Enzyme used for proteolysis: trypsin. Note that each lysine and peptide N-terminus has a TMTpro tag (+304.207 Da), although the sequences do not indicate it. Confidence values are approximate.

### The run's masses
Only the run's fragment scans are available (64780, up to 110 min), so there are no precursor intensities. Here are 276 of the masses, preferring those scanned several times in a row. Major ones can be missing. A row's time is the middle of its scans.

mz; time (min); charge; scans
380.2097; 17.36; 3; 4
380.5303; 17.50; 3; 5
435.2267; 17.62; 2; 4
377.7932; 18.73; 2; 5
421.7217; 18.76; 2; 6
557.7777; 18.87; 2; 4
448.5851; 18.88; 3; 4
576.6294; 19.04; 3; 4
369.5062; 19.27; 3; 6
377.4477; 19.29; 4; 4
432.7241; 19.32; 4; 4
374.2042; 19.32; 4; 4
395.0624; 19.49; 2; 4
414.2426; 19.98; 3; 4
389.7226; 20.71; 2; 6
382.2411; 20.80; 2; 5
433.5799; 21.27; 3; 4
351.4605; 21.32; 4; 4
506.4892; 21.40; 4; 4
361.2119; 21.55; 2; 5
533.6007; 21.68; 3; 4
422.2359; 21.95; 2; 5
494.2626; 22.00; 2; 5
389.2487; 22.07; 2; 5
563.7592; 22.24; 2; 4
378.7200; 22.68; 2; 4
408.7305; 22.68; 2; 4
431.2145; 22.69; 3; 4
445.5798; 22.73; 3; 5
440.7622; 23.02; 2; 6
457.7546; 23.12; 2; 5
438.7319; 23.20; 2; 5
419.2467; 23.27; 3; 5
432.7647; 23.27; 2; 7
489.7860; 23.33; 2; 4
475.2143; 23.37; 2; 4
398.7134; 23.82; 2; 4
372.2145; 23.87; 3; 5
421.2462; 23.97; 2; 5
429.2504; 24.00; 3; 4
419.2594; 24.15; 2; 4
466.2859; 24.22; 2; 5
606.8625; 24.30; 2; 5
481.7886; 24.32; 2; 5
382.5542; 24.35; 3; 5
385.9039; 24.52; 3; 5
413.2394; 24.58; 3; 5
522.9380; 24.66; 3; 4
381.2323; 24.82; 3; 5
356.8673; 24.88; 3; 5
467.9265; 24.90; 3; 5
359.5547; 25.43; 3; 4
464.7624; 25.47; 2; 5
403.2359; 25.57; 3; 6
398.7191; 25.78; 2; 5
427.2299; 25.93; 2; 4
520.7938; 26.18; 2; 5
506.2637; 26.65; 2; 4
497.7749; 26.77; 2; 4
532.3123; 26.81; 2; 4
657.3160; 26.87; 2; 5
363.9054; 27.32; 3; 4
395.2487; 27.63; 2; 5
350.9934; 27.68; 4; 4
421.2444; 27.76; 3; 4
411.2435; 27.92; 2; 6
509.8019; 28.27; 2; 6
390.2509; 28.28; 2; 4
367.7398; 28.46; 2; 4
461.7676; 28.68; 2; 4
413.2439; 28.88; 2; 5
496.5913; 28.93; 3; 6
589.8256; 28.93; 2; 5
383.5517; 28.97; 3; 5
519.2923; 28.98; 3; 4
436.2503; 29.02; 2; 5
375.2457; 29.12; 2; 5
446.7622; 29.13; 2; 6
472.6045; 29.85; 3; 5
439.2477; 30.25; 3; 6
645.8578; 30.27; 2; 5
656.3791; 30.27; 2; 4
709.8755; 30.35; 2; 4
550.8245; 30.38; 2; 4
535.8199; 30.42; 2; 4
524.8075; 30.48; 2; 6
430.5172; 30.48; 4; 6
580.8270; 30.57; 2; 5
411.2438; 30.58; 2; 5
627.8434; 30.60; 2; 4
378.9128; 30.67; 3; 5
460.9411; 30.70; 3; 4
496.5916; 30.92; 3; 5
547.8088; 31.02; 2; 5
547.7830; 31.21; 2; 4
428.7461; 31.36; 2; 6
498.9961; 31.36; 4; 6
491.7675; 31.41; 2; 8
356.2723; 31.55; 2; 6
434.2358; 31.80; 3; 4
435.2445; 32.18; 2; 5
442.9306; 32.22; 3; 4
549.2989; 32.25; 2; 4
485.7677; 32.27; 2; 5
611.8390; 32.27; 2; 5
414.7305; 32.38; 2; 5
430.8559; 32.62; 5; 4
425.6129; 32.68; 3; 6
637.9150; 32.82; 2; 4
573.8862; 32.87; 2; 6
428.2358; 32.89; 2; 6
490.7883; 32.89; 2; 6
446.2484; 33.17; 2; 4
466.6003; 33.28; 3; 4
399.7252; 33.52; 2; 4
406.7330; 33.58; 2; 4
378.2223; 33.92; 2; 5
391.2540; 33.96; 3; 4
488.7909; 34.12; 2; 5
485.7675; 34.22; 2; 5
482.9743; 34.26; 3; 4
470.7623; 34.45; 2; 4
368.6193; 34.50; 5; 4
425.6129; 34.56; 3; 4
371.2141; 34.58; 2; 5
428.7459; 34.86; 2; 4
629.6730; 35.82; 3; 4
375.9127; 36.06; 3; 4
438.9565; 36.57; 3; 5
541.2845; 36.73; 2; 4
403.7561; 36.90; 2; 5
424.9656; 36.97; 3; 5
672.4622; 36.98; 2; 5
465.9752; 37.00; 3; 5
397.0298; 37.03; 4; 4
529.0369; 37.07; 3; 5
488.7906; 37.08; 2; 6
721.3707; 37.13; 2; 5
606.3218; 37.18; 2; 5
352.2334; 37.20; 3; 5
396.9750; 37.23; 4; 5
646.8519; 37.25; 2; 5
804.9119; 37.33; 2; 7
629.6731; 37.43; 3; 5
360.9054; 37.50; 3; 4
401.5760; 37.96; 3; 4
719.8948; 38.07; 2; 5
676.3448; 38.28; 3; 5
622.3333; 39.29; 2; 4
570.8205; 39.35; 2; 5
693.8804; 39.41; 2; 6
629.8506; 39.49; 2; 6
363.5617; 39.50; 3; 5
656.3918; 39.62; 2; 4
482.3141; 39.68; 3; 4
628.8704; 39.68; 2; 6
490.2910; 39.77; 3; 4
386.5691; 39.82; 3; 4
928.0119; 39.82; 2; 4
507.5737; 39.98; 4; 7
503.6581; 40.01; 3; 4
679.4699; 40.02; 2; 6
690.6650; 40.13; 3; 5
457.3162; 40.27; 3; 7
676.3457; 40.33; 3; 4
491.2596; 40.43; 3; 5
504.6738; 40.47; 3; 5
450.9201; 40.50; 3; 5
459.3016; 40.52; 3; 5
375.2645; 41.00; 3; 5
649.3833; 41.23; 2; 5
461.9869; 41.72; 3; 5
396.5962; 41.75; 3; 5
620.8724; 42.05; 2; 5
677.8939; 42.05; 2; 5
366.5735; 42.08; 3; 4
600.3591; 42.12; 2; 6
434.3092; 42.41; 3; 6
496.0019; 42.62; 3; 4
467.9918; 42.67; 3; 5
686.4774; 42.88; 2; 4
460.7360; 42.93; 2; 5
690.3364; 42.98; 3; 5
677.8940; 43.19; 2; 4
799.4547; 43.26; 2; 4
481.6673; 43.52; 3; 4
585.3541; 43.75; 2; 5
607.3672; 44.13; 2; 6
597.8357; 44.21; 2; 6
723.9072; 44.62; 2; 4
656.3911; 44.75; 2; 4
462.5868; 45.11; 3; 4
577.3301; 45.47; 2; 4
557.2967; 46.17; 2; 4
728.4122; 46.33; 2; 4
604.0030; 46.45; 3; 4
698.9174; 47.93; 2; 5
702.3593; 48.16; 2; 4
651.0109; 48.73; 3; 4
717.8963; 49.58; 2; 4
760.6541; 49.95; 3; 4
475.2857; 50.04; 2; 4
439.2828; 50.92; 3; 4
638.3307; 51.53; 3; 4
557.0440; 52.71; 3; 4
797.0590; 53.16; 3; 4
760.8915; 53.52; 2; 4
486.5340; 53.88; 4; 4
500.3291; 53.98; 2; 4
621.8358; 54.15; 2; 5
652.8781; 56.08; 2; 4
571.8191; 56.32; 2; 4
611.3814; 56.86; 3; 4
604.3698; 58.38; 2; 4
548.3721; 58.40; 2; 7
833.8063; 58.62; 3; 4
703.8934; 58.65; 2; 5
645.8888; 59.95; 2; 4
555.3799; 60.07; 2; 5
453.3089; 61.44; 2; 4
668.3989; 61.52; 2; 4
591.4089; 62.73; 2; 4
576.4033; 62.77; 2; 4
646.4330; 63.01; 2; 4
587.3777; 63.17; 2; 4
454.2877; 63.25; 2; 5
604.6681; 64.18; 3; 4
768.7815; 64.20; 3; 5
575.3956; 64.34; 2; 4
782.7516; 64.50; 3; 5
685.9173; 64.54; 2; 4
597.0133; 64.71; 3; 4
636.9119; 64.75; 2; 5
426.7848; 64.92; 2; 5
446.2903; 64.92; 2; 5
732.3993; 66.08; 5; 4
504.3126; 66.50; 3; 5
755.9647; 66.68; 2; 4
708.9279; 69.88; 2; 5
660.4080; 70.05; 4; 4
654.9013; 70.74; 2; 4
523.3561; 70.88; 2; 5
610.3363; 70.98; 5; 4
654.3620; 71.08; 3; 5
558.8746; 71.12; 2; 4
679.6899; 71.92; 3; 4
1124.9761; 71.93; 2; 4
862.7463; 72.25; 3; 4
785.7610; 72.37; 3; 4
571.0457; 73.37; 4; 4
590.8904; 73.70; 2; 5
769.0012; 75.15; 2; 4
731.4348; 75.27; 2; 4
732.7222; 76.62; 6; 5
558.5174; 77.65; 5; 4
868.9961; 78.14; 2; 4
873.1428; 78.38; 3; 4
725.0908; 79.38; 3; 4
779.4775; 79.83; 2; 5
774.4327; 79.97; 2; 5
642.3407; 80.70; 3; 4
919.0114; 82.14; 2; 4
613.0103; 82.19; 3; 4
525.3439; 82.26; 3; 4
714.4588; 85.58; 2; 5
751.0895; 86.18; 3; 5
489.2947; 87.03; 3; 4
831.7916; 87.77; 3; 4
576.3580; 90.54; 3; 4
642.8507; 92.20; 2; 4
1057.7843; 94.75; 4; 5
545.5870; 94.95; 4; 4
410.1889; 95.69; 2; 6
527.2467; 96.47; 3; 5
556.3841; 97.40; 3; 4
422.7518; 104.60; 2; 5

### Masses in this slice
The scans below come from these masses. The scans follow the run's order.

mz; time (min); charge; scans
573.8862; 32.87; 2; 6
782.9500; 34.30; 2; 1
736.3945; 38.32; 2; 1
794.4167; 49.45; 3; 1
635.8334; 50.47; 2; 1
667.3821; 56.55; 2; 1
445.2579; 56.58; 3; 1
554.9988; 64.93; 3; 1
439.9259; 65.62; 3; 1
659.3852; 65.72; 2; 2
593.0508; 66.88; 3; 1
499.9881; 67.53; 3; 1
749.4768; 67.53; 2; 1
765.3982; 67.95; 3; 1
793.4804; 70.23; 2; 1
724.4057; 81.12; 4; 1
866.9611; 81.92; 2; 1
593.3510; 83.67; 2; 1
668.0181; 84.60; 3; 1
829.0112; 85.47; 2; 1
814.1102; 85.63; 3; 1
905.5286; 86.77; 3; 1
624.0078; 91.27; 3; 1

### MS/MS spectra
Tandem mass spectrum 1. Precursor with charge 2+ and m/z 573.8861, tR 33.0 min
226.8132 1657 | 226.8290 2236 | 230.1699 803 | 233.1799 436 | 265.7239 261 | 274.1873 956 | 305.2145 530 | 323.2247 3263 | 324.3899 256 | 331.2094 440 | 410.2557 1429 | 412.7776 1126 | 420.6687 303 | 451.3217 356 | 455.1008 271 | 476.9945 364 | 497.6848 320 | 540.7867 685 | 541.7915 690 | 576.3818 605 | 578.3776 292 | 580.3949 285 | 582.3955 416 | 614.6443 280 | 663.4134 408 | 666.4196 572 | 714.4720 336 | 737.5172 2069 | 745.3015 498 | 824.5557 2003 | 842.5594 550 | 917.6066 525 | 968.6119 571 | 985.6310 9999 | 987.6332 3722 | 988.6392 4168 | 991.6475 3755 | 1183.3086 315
Fragment assignments: none made
Match: unknown

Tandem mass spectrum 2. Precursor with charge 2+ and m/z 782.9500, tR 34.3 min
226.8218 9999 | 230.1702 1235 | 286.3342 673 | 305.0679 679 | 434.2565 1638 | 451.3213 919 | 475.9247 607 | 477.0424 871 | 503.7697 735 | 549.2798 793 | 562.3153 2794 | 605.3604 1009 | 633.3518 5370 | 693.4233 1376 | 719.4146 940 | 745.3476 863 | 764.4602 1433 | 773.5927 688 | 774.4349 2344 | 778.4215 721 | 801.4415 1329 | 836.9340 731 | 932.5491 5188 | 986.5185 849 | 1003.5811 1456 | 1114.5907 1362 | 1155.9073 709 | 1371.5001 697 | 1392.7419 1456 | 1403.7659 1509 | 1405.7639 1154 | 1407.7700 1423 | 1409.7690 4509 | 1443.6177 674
Fragment assignments: {"451.3213": "y1 +K", "693.4233": "y3 +NQ", "764.4602": "y4 +A", "932.5491": "y6 +PA", "1003.5811": "y7 +A", "434.2565": "b1 +E", "562.3153": "b2 +Q", "633.3518": "b3 +A", "801.4415": "b5 +PA", "986.5185": "b7 +AN", "1114.5907": "b8 +Q", "605.3604": "a3", "774.4349": "p-NH3++"}
Match: EQAPAANQK
Match probability: 0.99

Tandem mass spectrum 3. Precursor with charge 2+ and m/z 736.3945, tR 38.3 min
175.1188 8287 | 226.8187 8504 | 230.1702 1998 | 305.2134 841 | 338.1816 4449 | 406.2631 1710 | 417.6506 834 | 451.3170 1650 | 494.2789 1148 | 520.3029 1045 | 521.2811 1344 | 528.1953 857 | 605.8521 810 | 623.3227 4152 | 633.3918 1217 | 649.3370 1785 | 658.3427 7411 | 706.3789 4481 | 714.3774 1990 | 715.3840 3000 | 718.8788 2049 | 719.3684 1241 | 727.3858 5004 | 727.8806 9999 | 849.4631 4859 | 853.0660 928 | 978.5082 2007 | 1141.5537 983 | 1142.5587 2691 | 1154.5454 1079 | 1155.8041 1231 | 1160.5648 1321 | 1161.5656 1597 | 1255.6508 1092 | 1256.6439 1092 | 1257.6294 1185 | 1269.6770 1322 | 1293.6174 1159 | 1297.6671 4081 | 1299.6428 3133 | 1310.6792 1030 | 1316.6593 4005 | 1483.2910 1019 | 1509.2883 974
Fragment assignments: {"175.1188": "y1 +R", "494.2789": "y3 +YR", "623.3227": "y4 +E", "406.2631": "b1 +T", "520.3029": "b2 +N", "633.3918": "b3 +I", "849.4631": "b5 +TD", "978.5082": "b6 +E", "1141.5537": "b7 +Y", "1297.6671": "b8 +R", "649.3370": "b8++", "1269.6770": "a8", "727.3858": "p-H2O++", "727.8806": "p-NH3++", "305.2134": "tag ion"}
Match: TNITDEYRR
Match probability: 0.99

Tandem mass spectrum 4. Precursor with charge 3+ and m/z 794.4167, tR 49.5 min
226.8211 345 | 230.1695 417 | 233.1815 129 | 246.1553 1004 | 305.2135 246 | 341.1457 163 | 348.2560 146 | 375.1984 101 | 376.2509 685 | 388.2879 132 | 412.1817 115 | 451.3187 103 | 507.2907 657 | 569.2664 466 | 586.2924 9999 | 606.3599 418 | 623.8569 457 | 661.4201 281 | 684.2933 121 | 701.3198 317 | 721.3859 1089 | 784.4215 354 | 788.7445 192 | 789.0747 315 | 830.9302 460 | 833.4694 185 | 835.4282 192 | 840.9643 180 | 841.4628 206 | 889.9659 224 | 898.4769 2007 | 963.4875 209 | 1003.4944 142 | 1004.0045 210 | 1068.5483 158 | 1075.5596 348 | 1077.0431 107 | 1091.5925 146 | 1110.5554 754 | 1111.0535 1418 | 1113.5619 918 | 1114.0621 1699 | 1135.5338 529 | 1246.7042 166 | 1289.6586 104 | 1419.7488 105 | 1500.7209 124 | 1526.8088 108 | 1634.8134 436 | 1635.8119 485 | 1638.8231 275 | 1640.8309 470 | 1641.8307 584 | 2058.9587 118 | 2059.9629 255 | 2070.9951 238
Fragment assignments: {"246.1553": "y2 +AR", "375.1984": "y3 +E", "586.2924": "y5 +PN", "701.3198": "y6 +D", "1246.7042": "y8 +KI", "623.8569": "y8++", "830.9302": "y12++", "1003.4944": "y15++ +MVD", "376.2509": "b1 +A", "507.2907": "b2 +M", "606.3599": "b3 +V", "721.3859": "b4 +D", "835.4282": "b5 +N", "963.4875": "b6 +Q", "1135.5338": "b8 +GD", "784.4215": "b9++ +K", "840.9643": "b10++ +I", "898.4769": "b11++ +D", "1068.5483": "b14++ +PNE", "569.2664": "y5-NH3", "684.2933": "y6-NH3", "889.9659": "b11-NH3++", "348.2560": "a1", "788.7445": "p-NH3+++", "341.1457": "PNE internal", "412.1817": "PNEA internal", "661.4201": "DKI internal", "305.2135": "tag ion", "789.0747": "p-NH3+++ M+1", "841.4628": "b10++ M+1", "1004.0045": "y15++ M+1"}
Match: AMVDNQGDKIDPNEAR
Match probability: 0.99

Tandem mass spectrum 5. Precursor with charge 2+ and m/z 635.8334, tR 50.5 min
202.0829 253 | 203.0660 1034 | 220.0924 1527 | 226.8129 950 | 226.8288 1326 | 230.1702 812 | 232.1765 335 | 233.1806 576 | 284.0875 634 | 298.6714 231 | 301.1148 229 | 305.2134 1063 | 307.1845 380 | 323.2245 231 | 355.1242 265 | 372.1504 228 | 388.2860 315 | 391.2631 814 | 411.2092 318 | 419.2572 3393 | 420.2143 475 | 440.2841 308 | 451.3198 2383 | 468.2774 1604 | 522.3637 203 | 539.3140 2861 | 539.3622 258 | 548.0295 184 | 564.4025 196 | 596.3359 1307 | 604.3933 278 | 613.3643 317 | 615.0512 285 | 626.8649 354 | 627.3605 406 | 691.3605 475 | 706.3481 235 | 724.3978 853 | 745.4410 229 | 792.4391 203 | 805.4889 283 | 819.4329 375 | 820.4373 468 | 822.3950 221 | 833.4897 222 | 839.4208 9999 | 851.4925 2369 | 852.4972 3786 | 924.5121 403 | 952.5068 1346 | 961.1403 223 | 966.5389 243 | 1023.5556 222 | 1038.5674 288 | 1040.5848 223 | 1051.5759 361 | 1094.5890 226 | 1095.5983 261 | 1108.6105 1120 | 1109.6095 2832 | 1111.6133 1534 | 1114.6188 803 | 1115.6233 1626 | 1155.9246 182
Fragment assignments: {"220.0924": "y2 +SN", "468.2774": "b1 +Y", "539.3140": "b2 +A", "596.3359": "b3 +G", "724.3978": "b4 +Q", "839.4208": "b5 +D", "952.5068": "b6 +I", "1051.5759": "b7 +V", "202.0829": "y2-H2O", "203.0660": "y2-NH3", "822.3950": "b5-NH3", "440.2841": "a1", "924.5121": "a6", "301.1148": "GQD internal", "372.1504": "AGQD internal", "305.2134": "tag ion"}
Match: YAGQDIVSN
Match probability: 0.99

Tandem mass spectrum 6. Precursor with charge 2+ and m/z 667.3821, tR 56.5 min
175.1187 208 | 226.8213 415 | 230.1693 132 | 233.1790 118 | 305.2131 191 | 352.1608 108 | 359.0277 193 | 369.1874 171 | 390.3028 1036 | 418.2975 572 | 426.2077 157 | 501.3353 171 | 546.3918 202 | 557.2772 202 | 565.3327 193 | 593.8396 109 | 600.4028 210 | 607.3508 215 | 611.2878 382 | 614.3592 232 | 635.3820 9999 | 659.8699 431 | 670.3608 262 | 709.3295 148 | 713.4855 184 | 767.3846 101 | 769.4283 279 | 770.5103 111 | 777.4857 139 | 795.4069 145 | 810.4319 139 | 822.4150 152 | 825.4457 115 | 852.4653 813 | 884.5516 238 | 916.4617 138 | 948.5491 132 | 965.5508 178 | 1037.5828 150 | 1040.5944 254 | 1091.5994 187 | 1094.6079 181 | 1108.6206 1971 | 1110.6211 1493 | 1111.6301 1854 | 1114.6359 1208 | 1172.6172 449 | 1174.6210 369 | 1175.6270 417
Fragment assignments: {"175.1187": "y1 +R", "557.2772": "y6", "670.3608": "y7 +L", "769.4283": "y8 +V", "916.4617": "y9 +M(ox)", "418.2975": "b1 +I", "565.3327": "b2 +M(ox)", "777.4857": "b4 +VL", "948.5491": "b7 +GGG", "369.1874": "y3-NH3", "426.2077": "y4-NH3", "852.4653": "y9-CH4SO", "501.3353": "b2-CH4SO", "600.4028": "b3-CH4SO", "713.4855": "b4-CH4SO", "770.5103": "b5-CH4SO", "884.5516": "b7-CH4SO", "390.3028": "a1", "635.3820": "p-CH4SO++", "305.2131": "tag ion"}
Match: IM(ox)VLGGGPNR
Match probability: 0.90

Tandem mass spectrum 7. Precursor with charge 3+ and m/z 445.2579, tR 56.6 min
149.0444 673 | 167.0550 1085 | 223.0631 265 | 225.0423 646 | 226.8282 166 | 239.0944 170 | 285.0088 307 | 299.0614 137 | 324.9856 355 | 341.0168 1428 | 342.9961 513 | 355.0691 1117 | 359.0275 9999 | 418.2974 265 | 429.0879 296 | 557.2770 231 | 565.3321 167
Same neutral mass as scan 6, at another charge and at about the same time. The peaks in common include that scan's b1, b2 and y6.
Fragment assignments: {"557.2770": "y6", "418.2974": "b1 +I", "565.3321": "b2 +M(ox)"}
Match: IM(ox)VLGGGPNR
Match probability: 0.90

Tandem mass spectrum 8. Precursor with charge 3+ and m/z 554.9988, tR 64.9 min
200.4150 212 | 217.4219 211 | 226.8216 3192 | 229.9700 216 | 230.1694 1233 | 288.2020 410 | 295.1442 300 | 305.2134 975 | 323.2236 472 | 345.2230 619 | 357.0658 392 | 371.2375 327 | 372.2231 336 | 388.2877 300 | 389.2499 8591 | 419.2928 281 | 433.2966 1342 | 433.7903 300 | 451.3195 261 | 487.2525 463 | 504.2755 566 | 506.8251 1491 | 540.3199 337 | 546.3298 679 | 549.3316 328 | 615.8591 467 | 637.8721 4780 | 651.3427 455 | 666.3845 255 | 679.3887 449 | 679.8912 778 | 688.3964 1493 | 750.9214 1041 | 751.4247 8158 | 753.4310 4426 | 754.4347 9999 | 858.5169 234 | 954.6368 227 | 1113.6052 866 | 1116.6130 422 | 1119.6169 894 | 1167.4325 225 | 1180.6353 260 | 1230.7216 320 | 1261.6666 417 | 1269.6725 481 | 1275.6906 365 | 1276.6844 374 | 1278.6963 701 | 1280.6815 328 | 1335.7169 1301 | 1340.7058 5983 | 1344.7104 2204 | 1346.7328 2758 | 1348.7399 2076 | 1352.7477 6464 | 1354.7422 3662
Fragment assignments: {"288.2020": "y2 +LR", "389.2499": "y3 +T", "504.2755": "y4 +D", "651.3427": "y5 +F", "1230.7216": "y7 +KF", "615.8591": "y7++", "433.2966": "b2++ +QK", "506.8251": "b3++ +F", "637.8721": "b5++ +FD", "688.3964": "b6++ +T", "371.2375": "y3-H2O", "372.2231": "y3-NH3", "487.2525": "y4-NH3", "679.3887": "b6-H2O++", "679.8912": "b6-NH3++", "305.2134": "tag ion"}
Match: QKFFDTLR
Match probability: 0.99

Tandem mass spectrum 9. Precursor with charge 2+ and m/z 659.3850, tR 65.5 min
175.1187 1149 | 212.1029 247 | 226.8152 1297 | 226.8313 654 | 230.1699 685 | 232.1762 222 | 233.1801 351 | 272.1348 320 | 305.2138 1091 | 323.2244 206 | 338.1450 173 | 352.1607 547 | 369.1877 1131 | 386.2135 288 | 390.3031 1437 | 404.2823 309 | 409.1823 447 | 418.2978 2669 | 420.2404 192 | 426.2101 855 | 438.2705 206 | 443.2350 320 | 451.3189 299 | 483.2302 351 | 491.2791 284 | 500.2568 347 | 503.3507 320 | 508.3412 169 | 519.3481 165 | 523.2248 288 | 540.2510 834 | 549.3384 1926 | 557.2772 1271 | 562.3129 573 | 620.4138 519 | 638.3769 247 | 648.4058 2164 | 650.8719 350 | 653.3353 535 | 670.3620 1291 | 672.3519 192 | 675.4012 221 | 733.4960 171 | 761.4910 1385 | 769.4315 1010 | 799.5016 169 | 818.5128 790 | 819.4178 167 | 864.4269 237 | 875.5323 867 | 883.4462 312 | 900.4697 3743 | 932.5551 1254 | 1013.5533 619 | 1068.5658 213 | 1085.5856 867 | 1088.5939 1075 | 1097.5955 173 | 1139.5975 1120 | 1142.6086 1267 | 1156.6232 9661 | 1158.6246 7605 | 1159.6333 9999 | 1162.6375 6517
Compared with scan 6, this peptide measures about 15.99 Da lighter. The peaks in common include scan 6's b1, y1, y6, y7 and y8. Moved by the same mass: scan 6's b2 to 549.3384, b4 to 761.4910, b7 to 932.5551, y9 to 900.4697.
Fragment assignments: {"175.1187": "y1 +R", "386.2135": "y3 +PN", "443.2350": "y4 +G", "500.2568": "y5 +G", "557.2772": "y6 +G", "670.3620": "y7 +L", "769.4315": "y8 +V", "900.4697": "y9 +M", "418.2978": "b1 +I", "549.3384": "b2 +M", "648.4058": "b3 +V", "761.4910": "b4 +L", "818.5128": "b5 +G", "875.5323": "b6 +G", "932.5551": "b7 +G", "272.1348": "y2-NH3", "369.1877": "y3-NH3", "426.2101": "y4-NH3", "483.2302": "y5-NH3", "540.2510": "y6-NH3", "653.3353": "y7-NH3", "883.4462": "y9-NH3", "390.3031": "a1", "620.4138": "a3", "733.4960": "a4", "650.8719": "p-NH3++", "212.1029": "GGP internal", "305.2138": "tag ion"}
Match: IMVLGGGPNR
Match probability: 0.99

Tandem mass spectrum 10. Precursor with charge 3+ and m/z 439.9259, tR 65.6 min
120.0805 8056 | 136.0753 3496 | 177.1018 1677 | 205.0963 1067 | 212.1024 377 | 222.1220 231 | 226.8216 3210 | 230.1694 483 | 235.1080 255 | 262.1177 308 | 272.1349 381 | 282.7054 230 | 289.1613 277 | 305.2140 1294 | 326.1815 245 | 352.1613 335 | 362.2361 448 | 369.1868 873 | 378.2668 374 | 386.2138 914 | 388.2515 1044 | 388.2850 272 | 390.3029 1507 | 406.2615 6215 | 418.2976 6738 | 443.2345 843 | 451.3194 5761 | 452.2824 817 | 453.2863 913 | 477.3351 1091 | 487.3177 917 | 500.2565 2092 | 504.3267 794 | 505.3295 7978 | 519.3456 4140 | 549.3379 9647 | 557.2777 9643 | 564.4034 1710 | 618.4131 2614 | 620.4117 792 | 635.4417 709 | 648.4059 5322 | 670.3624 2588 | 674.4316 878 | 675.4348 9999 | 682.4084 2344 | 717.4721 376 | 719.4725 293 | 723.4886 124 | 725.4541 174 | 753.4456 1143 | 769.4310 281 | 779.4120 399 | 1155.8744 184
The same neutral mass as scan 9, in a different charge state and at about the same time. The peaks in common include scan 9's b2, b3, y3, y4, y5, y6, y7 and y8.
Fragment assignments: {"289.1613": "y2 +NR", "386.2138": "y3 +P", "443.2345": "y4 +G", "222.1220": "y4++", "500.2565": "y5 +G", "557.2777": "y6 +G", "670.3624": "y7 +L", "769.4310": "y8 +V", "418.2976": "b1 +I", "549.3379": "b2 +M", "648.4059": "b3 +V", "272.1349": "y2-NH3", "369.1868": "y3-NH3", "390.3029": "a1", "620.4117": "a3", "212.1024": "GGP internal", "305.2140": "tag ion"}
Match: IMVLGGGPNR
Match probability: 0.99

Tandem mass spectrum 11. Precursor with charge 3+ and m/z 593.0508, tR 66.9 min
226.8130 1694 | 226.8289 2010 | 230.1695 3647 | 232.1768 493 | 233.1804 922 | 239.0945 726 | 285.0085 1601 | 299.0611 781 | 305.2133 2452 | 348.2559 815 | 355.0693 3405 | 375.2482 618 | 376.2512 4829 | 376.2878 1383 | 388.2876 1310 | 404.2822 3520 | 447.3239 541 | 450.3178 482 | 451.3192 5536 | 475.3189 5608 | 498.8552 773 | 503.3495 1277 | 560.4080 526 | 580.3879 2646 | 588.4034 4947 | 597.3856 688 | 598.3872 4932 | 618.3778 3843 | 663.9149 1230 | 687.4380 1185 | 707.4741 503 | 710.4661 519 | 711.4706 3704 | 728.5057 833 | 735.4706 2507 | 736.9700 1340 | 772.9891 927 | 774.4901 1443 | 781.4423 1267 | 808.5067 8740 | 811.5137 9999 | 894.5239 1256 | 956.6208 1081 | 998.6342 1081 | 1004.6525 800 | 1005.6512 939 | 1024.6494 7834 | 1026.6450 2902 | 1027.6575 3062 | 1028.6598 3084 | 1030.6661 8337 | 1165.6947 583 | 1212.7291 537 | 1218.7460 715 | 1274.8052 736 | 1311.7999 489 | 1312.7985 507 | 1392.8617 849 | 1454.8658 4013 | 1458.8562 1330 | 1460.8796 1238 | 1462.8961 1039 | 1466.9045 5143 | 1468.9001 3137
Fragment assignments: {"451.3192": "y1 +K", "498.8552": "y3++ +LK", "580.3879": "y4++ +Y", "1274.8052": "y5 +D", "687.4380": "y6++ +V", "404.2822": "b1 +V", "503.3495": "b2 +V", "618.3778": "b3 +D", "781.4423": "b4 +Y", "894.5239": "b5 +L", "663.9149": "b6++ +K", "376.2878": "a1", "305.2133": "tag ion"}
Match: VVDYLKK
Match probability: 0.99

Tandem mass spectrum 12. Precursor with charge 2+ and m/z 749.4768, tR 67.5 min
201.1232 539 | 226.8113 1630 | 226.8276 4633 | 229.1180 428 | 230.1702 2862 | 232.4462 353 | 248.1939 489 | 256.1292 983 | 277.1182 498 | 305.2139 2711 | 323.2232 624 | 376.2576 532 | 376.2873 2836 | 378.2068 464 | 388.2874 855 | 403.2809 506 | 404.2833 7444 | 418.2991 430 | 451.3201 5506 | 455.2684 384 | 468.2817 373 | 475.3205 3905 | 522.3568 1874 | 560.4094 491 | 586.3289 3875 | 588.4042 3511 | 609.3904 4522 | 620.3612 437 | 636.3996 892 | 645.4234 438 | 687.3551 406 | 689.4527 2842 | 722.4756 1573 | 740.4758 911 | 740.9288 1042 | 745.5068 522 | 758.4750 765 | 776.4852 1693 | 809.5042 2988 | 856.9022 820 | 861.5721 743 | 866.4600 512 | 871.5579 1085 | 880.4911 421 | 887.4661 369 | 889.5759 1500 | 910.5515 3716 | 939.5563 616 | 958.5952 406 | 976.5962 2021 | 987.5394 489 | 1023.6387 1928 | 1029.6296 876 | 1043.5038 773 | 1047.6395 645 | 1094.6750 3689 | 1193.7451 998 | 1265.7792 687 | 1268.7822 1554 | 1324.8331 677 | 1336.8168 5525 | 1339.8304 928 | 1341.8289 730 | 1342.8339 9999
Fragment assignments: {"451.3201": "y1 +K", "522.3568": "y2 +A", "609.3904": "y3 +S", "722.4756": "y4 +L", "809.5042": "y5 +S", "910.5515": "y6 +T", "1023.6387": "y7 +L", "1094.6750": "y8 +A", "404.2833": "b1 +V", "475.3205": "b2 +A", "588.4042": "b3 +L", "689.4527": "b4 +T", "776.4852": "b5 +S", "889.5759": "b6 +L", "976.5962": "b7 +S", "1047.6395": "b8 +A", "758.4750": "b5-H2O", "871.5579": "b6-H2O", "958.5952": "b7-H2O", "1029.6296": "b8-H2O", "376.2873": "a1", "560.4094": "a3", "861.5721": "a6", "740.4758": "p-H2O++", "201.1232": "SL internal", "305.2139": "tag ion"}
Match: VALTSLSAK
Match probability: 0.99

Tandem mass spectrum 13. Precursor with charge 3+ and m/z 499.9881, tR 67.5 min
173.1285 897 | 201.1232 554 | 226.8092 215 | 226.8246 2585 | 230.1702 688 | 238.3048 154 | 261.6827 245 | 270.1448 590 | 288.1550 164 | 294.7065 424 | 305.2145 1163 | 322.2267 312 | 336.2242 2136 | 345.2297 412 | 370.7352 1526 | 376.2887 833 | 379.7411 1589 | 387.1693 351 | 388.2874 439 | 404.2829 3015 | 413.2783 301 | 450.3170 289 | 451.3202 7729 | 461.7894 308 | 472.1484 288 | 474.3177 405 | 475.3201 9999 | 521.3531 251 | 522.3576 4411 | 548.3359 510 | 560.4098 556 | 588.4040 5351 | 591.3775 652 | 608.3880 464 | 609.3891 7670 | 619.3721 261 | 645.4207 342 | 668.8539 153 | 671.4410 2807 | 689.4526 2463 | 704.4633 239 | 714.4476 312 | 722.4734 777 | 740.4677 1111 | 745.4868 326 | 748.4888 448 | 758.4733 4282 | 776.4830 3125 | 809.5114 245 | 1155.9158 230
The same neutral mass as scan 12, at another charge and at about the same time. Shared peaks include that scan's b3, b4, b5, y1, y2, y3, y4 and y5.
Fragment assignments: {"451.3202": "y1 +K", "522.3576": "y2 +A", "261.6827": "y2++", "609.3891": "y3 +S", "722.4734": "y4 +L", "809.5114": "y5 +S", "404.2829": "b1 +V", "475.3201": "b2 +A", "588.4040": "b3 +L", "689.4526": "b4 +T", "776.4830": "b5 +S", "591.3775": "y3-H2O", "704.4633": "y4-H2O", "671.4410": "b4-H2O", "758.4733": "b5-H2O", "376.2887": "a1", "560.4098": "a3", "748.4888": "a5", "173.1285": "SL-CO internal", "201.1232": "SL internal", "270.1448": "SLS-H2O internal", "288.1550": "SLS internal", "305.2145": "tag ion"}
Match: VALTSLSAK
Match probability: 0.99

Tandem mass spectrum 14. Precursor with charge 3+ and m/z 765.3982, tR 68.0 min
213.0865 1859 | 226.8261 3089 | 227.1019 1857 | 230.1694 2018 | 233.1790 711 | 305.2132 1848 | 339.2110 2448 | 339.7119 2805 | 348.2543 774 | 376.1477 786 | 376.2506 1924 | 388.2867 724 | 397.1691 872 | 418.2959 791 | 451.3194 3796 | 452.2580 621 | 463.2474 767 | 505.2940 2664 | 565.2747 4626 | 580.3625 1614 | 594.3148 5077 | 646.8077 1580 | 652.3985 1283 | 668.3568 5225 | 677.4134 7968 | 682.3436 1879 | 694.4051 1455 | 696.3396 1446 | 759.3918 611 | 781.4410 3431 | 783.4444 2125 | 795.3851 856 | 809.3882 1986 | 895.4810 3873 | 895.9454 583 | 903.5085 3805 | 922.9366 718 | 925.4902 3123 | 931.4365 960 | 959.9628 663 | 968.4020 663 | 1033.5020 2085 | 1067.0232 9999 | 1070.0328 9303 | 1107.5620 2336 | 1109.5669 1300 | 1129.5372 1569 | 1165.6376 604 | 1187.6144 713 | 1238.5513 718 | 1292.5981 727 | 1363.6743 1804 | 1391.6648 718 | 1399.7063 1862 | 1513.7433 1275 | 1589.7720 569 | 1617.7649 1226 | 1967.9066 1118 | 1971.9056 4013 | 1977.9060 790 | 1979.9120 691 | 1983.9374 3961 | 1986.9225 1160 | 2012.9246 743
Fragment assignments: {"451.3194": "y1 +K", "580.3625": "y2 +E", "677.4134": "y3 +P", "339.2110": "y3++", "903.5085": "y5 +PE", "452.2580": "y5++", "1165.6376": "y7 +YV", "1399.7063": "y9 +PD(na)", "1513.7433": "y10 +N", "959.9628": "y13++ +EYI", "376.2506": "b1 +A", "505.2940": "b2 +E", "668.3568": "b3 +Y", "781.4410": "b4 +I", "895.4810": "b5 +N", "1129.5372": "b7 +PD(na)", "1292.5981": "b8 +Y", "1391.6648": "b9 +V", "1617.7649": "b11 +PE", "348.2543": "a1", "1363.6743": "a9", "1589.7720": "a11", "759.3918": "p-H2O+++", "305.2132": "tag ion"}
Match: AEYINPDYVPEPEK and a sodium ion in place of a proton (+21.982 Da), position not fixed by the fragments
Match probability: 0.90

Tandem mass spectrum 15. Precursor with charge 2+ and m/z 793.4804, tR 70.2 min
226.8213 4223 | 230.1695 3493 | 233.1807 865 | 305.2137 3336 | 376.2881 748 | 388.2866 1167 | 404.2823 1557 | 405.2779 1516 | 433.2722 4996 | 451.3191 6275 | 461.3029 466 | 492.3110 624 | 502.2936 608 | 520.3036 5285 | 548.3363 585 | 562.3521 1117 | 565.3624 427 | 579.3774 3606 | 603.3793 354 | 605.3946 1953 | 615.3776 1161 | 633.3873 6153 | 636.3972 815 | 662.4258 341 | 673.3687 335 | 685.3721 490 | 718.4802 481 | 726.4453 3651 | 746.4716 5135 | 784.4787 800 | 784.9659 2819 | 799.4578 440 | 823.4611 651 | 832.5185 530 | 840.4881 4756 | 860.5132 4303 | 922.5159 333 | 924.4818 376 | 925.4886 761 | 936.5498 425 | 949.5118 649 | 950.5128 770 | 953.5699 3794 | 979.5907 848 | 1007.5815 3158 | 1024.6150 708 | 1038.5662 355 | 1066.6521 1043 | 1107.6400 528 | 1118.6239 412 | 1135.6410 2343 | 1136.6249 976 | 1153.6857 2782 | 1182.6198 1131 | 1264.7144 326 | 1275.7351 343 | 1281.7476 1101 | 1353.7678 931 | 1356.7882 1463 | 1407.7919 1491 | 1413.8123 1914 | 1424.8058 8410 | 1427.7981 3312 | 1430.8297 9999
Fragment assignments: {"451.3191": "y1 +K", "579.3774": "y2 +Q", "726.4453": "y3 +F", "840.4881": "y4 +N", "953.5699": "y5 +L", "1066.6521": "y6 +I", "1153.6857": "y7 +S", "433.2722": "b1 +Q", "520.3036": "b2 +S", "633.3873": "b3 +I", "746.4716": "b4 +L", "860.5132": "b5 +N", "1007.5815": "b6 +F", "1135.6410": "b7 +Q", "562.3521": "y2-NH3", "823.4611": "y4-NH3", "936.5498": "y5-NH3", "502.2936": "b2-H2O", "615.3776": "b3-H2O", "1118.6239": "b7-NH3", "405.2779": "a1", "492.3110": "a2", "605.3946": "a3", "718.4802": "a4", "832.5185": "a5", "979.5907": "a6", "1107.6400": "a7", "784.4787": "p-H2O++", "784.9659": "p-NH3++", "305.2137": "tag ion"}
Match: QSILNFQK
Match probability: 0.99

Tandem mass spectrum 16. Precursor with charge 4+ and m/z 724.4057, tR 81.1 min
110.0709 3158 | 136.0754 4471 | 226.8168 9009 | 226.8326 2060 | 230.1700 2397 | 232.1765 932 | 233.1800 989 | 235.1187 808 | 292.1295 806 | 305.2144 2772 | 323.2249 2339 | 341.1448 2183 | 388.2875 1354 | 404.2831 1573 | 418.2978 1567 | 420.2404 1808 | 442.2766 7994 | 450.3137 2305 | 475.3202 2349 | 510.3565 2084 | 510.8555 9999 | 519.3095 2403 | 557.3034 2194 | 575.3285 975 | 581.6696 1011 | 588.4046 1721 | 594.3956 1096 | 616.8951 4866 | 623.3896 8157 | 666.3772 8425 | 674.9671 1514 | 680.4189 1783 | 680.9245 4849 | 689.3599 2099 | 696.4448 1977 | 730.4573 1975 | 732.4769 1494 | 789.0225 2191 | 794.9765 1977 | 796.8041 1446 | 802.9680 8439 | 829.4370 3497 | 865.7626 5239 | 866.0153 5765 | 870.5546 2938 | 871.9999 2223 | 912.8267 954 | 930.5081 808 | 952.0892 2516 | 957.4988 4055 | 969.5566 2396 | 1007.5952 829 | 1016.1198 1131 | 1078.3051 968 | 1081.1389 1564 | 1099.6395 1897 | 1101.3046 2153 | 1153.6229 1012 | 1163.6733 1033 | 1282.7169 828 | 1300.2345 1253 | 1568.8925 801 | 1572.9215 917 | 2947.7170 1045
Fragment assignments: none made
Match: unidentified

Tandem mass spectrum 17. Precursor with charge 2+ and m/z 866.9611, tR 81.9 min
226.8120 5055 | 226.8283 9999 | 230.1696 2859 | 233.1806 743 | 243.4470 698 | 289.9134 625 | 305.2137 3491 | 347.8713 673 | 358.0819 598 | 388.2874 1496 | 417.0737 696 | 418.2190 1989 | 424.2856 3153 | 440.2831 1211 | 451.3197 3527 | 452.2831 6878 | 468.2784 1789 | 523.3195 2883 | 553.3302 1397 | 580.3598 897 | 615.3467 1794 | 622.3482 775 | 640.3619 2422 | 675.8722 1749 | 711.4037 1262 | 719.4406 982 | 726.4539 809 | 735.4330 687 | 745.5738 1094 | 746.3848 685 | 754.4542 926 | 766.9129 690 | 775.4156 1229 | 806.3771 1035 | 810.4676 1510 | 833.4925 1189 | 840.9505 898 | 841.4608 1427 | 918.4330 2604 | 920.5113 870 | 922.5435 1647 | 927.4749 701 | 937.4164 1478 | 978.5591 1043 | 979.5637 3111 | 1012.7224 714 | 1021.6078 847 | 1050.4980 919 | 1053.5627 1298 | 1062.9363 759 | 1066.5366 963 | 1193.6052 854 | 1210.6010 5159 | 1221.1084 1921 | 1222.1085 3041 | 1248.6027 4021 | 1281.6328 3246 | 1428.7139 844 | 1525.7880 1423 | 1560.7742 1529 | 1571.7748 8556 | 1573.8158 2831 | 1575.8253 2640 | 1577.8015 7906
Fragment assignments: {"1210.6010": "y10", "1281.6328": "y11 +A", "452.2831": "b1 +F", "523.3195": "b2 +A", "719.4406": "b4 +PV", "1053.5627": "b7 +NYG", "424.2856": "a1", "305.2137": "tag ion"}
Match: FAPVNYGFQMVR
Match probability: 0.90
Likely co-fragmented peptide: FTSIGPLMEK (2+), giving y1 451.3197, b2 553.3302, y2 580.3598, b3 640.3619, y3 711.4037, b5 810.4676, y6 978.5591

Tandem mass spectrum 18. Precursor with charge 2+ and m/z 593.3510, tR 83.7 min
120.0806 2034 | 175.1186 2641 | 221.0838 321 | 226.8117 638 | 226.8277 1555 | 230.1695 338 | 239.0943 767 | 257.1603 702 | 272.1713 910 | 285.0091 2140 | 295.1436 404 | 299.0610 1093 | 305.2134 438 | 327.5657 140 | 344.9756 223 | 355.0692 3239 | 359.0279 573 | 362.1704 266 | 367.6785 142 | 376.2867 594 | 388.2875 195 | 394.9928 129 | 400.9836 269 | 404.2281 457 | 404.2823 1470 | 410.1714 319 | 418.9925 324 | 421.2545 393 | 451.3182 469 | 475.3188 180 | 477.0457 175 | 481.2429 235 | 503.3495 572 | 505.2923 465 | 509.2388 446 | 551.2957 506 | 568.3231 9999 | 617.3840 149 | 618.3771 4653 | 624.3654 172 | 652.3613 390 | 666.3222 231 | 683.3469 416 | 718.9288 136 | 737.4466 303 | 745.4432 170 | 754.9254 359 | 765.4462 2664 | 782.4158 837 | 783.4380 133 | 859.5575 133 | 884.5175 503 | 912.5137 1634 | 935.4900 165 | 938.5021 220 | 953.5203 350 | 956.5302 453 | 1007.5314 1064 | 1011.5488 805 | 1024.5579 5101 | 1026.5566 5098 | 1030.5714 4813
Fragment assignments: {"175.1186": "y1 +R", "421.2545": "y3 +FV", "568.3231": "y4 +F", "683.3469": "y5 +D", "782.4158": "y6 +V", "404.2823": "b1 +V", "503.3495": "b2 +V", "618.3771": "b3 +D", "765.4462": "b4 +F", "912.5137": "b5 +F", "257.1603": "y2-NH3", "404.2281": "y3-NH3", "551.2957": "y4-NH3", "666.3222": "y5-NH3", "376.2867": "a1", "737.4466": "a4", "884.5175": "a5", "295.1436": "FF internal", "362.1704": "VDF internal", "410.1714": "DFF internal", "509.2388": "VDFF internal", "120.0806": "Imm-F", "305.2134": "tag ion"}
Match: VVDFFVR
Match probability: 0.99

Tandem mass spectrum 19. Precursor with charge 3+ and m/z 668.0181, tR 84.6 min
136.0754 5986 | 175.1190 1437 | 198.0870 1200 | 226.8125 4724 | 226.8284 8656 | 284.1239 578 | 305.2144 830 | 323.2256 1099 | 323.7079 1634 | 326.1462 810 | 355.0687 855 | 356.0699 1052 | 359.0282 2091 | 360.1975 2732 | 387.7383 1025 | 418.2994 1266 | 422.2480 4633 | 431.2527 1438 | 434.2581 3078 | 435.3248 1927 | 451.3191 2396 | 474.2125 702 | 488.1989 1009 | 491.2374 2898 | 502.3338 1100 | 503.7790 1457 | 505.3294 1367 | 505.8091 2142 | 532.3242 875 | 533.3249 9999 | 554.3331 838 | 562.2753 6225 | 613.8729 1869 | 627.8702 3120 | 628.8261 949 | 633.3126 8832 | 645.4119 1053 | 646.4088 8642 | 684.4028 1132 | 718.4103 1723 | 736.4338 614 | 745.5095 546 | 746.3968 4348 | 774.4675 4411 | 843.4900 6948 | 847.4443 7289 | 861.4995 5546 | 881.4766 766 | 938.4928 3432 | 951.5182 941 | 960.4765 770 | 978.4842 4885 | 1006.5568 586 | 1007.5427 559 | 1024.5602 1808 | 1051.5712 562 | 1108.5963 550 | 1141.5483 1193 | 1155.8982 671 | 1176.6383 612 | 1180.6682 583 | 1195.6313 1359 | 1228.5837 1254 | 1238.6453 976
Fragment assignments: {"175.1190": "y1 +R", "360.1975": "y3 +GQ", "491.2374": "y4 +M", "562.2753": "y5 +A", "633.3126": "y6 +A", "746.3968": "y7 +L", "847.4443": "y8 +T", "978.4842": "y9 +M", "1141.5483": "y10 +Y", "1228.5837": "y11 +S", "434.2581": "b1 +E", "533.3249": "b2 +V", "646.4088": "b3 +L", "774.4675": "b4 +Q", "861.4995": "b5 +S", "1024.5602": "b6 +Y", "474.2125": "y4-NH3", "960.4765": "y9-H2O", "843.4900": "b5-H2O", "1006.5568": "b6-H2O", "1007.5427": "b6-NH3", "1238.6453": "b8-H2O", "505.3294": "a2", "136.0754": "Imm-Y", "305.2144": "tag ion"}
Match: EVLQSYMTLAAMGQR
Match probability: 0.99

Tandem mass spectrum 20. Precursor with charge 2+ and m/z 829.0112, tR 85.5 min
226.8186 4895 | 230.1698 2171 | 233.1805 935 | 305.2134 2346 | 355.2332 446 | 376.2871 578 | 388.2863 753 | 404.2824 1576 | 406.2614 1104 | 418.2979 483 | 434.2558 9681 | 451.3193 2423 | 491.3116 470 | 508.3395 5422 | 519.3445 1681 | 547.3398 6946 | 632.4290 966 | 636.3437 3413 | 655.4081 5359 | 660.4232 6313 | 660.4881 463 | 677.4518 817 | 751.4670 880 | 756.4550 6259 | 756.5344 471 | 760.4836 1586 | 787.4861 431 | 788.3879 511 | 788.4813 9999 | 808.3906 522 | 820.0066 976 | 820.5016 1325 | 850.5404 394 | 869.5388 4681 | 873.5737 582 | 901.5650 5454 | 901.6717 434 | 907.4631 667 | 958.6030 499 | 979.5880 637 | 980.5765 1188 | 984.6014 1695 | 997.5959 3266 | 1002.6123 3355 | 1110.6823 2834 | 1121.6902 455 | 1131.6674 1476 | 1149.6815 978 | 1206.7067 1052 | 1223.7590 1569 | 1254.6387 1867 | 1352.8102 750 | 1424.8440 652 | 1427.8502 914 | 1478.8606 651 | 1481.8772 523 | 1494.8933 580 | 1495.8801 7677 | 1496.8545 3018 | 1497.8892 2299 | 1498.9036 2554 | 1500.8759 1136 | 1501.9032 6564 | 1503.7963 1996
Fragment assignments: {"451.3193": "y1 +K", "508.3395": "y2 +G", "655.4081": "y3 +F", "756.4550": "y4 +T", "869.5388": "y5 +L", "997.5959": "y6 +Q", "1110.6823": "y7 +L", "1223.7590": "y8 +I", "434.2558": "b1 +E", "547.3398": "b2 +I", "660.4232": "b3 +L", "788.4813": "b4 +Q", "901.5650": "b5 +L", "1002.6123": "b6 +T", "1149.6815": "b7 +F", "1206.7067": "b8 +G", "491.3116": "y2-NH3", "979.5880": "y6-H2O", "980.5765": "y6-NH3", "984.6014": "b6-H2O", "1131.6674": "b7-H2O", "406.2614": "a1", "519.3445": "a2", "632.4290": "a3", "760.4836": "a4", "873.5737": "a5", "1121.6902": "a7", "820.0066": "p-H2O++", "820.5016": "p-NH3++", "355.2332": "ILQ internal", "305.2134": "tag ion"}
Match: EILQLTFGK
Match probability: 0.99
Likely co-fragmented peptide: VSFIVGDSLNFR (2+), giving y5 636.3437, b4 751.4670, y7 808.3906, y8 907.4631, y11 1254.6387

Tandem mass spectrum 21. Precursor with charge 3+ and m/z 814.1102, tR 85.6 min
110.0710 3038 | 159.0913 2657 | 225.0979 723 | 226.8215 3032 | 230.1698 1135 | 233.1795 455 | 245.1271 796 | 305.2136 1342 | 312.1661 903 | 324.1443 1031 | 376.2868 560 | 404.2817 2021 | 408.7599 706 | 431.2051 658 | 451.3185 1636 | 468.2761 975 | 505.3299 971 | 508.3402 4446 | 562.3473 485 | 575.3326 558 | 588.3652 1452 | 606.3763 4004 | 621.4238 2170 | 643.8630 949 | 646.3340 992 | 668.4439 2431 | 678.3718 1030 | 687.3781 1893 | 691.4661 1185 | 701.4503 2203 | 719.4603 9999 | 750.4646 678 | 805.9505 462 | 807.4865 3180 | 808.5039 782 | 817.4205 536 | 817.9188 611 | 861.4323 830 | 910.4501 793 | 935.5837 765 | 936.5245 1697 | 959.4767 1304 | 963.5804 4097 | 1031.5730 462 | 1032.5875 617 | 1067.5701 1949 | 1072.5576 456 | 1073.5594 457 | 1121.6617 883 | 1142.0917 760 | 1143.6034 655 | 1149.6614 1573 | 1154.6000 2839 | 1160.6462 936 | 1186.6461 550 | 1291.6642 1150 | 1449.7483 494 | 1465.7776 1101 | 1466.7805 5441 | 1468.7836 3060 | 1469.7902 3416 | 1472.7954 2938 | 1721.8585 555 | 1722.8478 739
Fragment assignments: {"451.3185": "y1 +K", "508.3402": "y2 +G", "621.4238": "y3 +L", "750.4646": "y4 +E", "807.4865": "y5 +G", "936.5245": "y6 +E", "1067.5701": "y7 +M", "1154.6000": "y8 +S", "1291.6642": "y9 +H", "646.3340": "y9++", "1721.8585": "y12 +PFW", "861.4323": "y12++", "404.2817": "b1 +V", "505.3299": "b2 +T", "606.3763": "b3 +T", "719.4603": "b4 +I", "963.5804": "b6 +PF", "1149.6614": "b7 +W", "643.8630": "b8++ +H", "687.3781": "b9++ +S", "817.4205": "b11++ +ME", "910.4501": "b13++ +GE", "588.3652": "b3-H2O", "701.4503": "b4-H2O", "678.3718": "b9-H2O++", "376.2868": "a1", "691.4661": "a4", "935.5837": "a6", "1121.6617": "a7", "225.0979": "HS internal", "245.1271": "PF internal", "324.1443": "WH internal", "431.2051": "PFW internal", "110.0710": "Imm-H", "159.0913": "Imm-W", "305.2136": "tag ion", "817.9188": "b11++ M+1", "1722.8478": "y12 M+1"}
Match: VTTIPFWHSMEGELGK
Match probability: 0.99

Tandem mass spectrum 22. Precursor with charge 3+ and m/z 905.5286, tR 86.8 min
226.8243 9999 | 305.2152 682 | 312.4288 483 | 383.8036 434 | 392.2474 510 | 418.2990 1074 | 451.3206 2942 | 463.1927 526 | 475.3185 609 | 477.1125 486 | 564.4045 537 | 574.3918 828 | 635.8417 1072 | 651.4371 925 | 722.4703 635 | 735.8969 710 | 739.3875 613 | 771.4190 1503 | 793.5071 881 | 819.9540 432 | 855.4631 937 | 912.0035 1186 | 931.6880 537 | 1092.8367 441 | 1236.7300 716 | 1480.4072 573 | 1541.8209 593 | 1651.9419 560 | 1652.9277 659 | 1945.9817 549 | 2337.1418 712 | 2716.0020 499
Fragment assignments: {"451.3206": "y1 +K", "564.4045": "y2 +I", "651.4371": "y3 +S", "722.4703": "y4 +A", "793.5071": "y5 +A", "392.2474": "b1 +S", "635.8417": "b8++", "735.8969": "b10++ +SL", "1541.8209": "b11 +A", "771.4190": "b11++", "819.9540": "b12++ +P", "855.4631": "b13++ +A", "912.0035": "b14++ +I", "305.2152": "tag ion"}
Match: SRPYLFSN(deam)SLAPAIVAASIK
Match probability: 0.65
Other candidates: SRPYLFSN(deam)SLAPAIVAASLK [0.30]
Mass alone cannot separate the I and L versions.

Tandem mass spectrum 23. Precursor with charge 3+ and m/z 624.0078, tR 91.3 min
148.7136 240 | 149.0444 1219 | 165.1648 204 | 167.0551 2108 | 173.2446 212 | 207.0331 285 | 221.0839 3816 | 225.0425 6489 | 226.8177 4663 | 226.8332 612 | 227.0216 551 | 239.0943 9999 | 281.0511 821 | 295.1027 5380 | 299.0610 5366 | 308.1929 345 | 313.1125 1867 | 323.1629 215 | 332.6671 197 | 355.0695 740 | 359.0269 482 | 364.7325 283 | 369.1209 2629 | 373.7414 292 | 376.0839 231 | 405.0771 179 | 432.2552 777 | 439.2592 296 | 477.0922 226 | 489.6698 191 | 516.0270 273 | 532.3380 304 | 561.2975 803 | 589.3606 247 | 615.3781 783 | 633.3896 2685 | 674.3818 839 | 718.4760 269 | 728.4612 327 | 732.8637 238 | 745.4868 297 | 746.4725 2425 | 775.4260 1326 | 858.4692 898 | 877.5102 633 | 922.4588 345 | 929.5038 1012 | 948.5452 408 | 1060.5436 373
Fragment assignments: {"432.2552": "y4", "561.2975": "y5 +E", "674.3818": "y6 +L", "775.4260": "y7 +T", "922.4588": "y8 +M(ox)", "532.3380": "b3 +GLG", "633.3896": "b4 +T", "746.4725": "b5 +L", "877.5102": "b6 +M", "948.5452": "b7 +A", "858.4692": "y8-CH4SO", "929.5038": "y9-CH4SO", "1060.5436": "y10-CH4SO", "615.3781": "b4-H2O", "728.4612": "b5-H2O", "718.4760": "a5"}
Match: GLGTLMAM(ox)TLESVAR
Match probability: 0.99

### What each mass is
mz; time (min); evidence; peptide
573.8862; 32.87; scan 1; not assigned
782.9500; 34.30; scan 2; EQAPAANQK
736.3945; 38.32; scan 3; TNITDEYRR
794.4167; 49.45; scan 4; AMVDNQGDKIDPNEAR
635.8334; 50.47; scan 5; YAGQDIVSN
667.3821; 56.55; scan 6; IM(ox)VLGGGPNR
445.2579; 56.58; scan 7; IM(ox)VLGGGPNR
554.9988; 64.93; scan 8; QKFFDTLR
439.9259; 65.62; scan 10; IMVLGGGPNR
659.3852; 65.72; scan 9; IMVLGGGPNR
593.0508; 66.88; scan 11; VVDYLKK
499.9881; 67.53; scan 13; VALTSLSAK
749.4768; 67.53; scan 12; VALTSLSAK
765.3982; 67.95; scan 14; AEYINPDYVPEPEK, carrying a sodium ion in place of a proton (+21.982 Da) at an undetermined site
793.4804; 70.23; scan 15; QSILNFQK
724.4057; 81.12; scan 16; not assigned
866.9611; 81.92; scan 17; FAPVNYGFQMVR
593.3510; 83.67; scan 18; VVDFFVR
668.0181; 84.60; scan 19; EVLQSYMTLAAMGQR
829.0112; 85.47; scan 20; EILQLTFGK
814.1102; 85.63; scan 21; VTTIPFWHSMEGELGK
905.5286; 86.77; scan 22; SRPYLFSN(deam)SLAPAIVAASIK (I or L uncertain)
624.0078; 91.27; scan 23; GLGTLMAM(ox)TLESVAR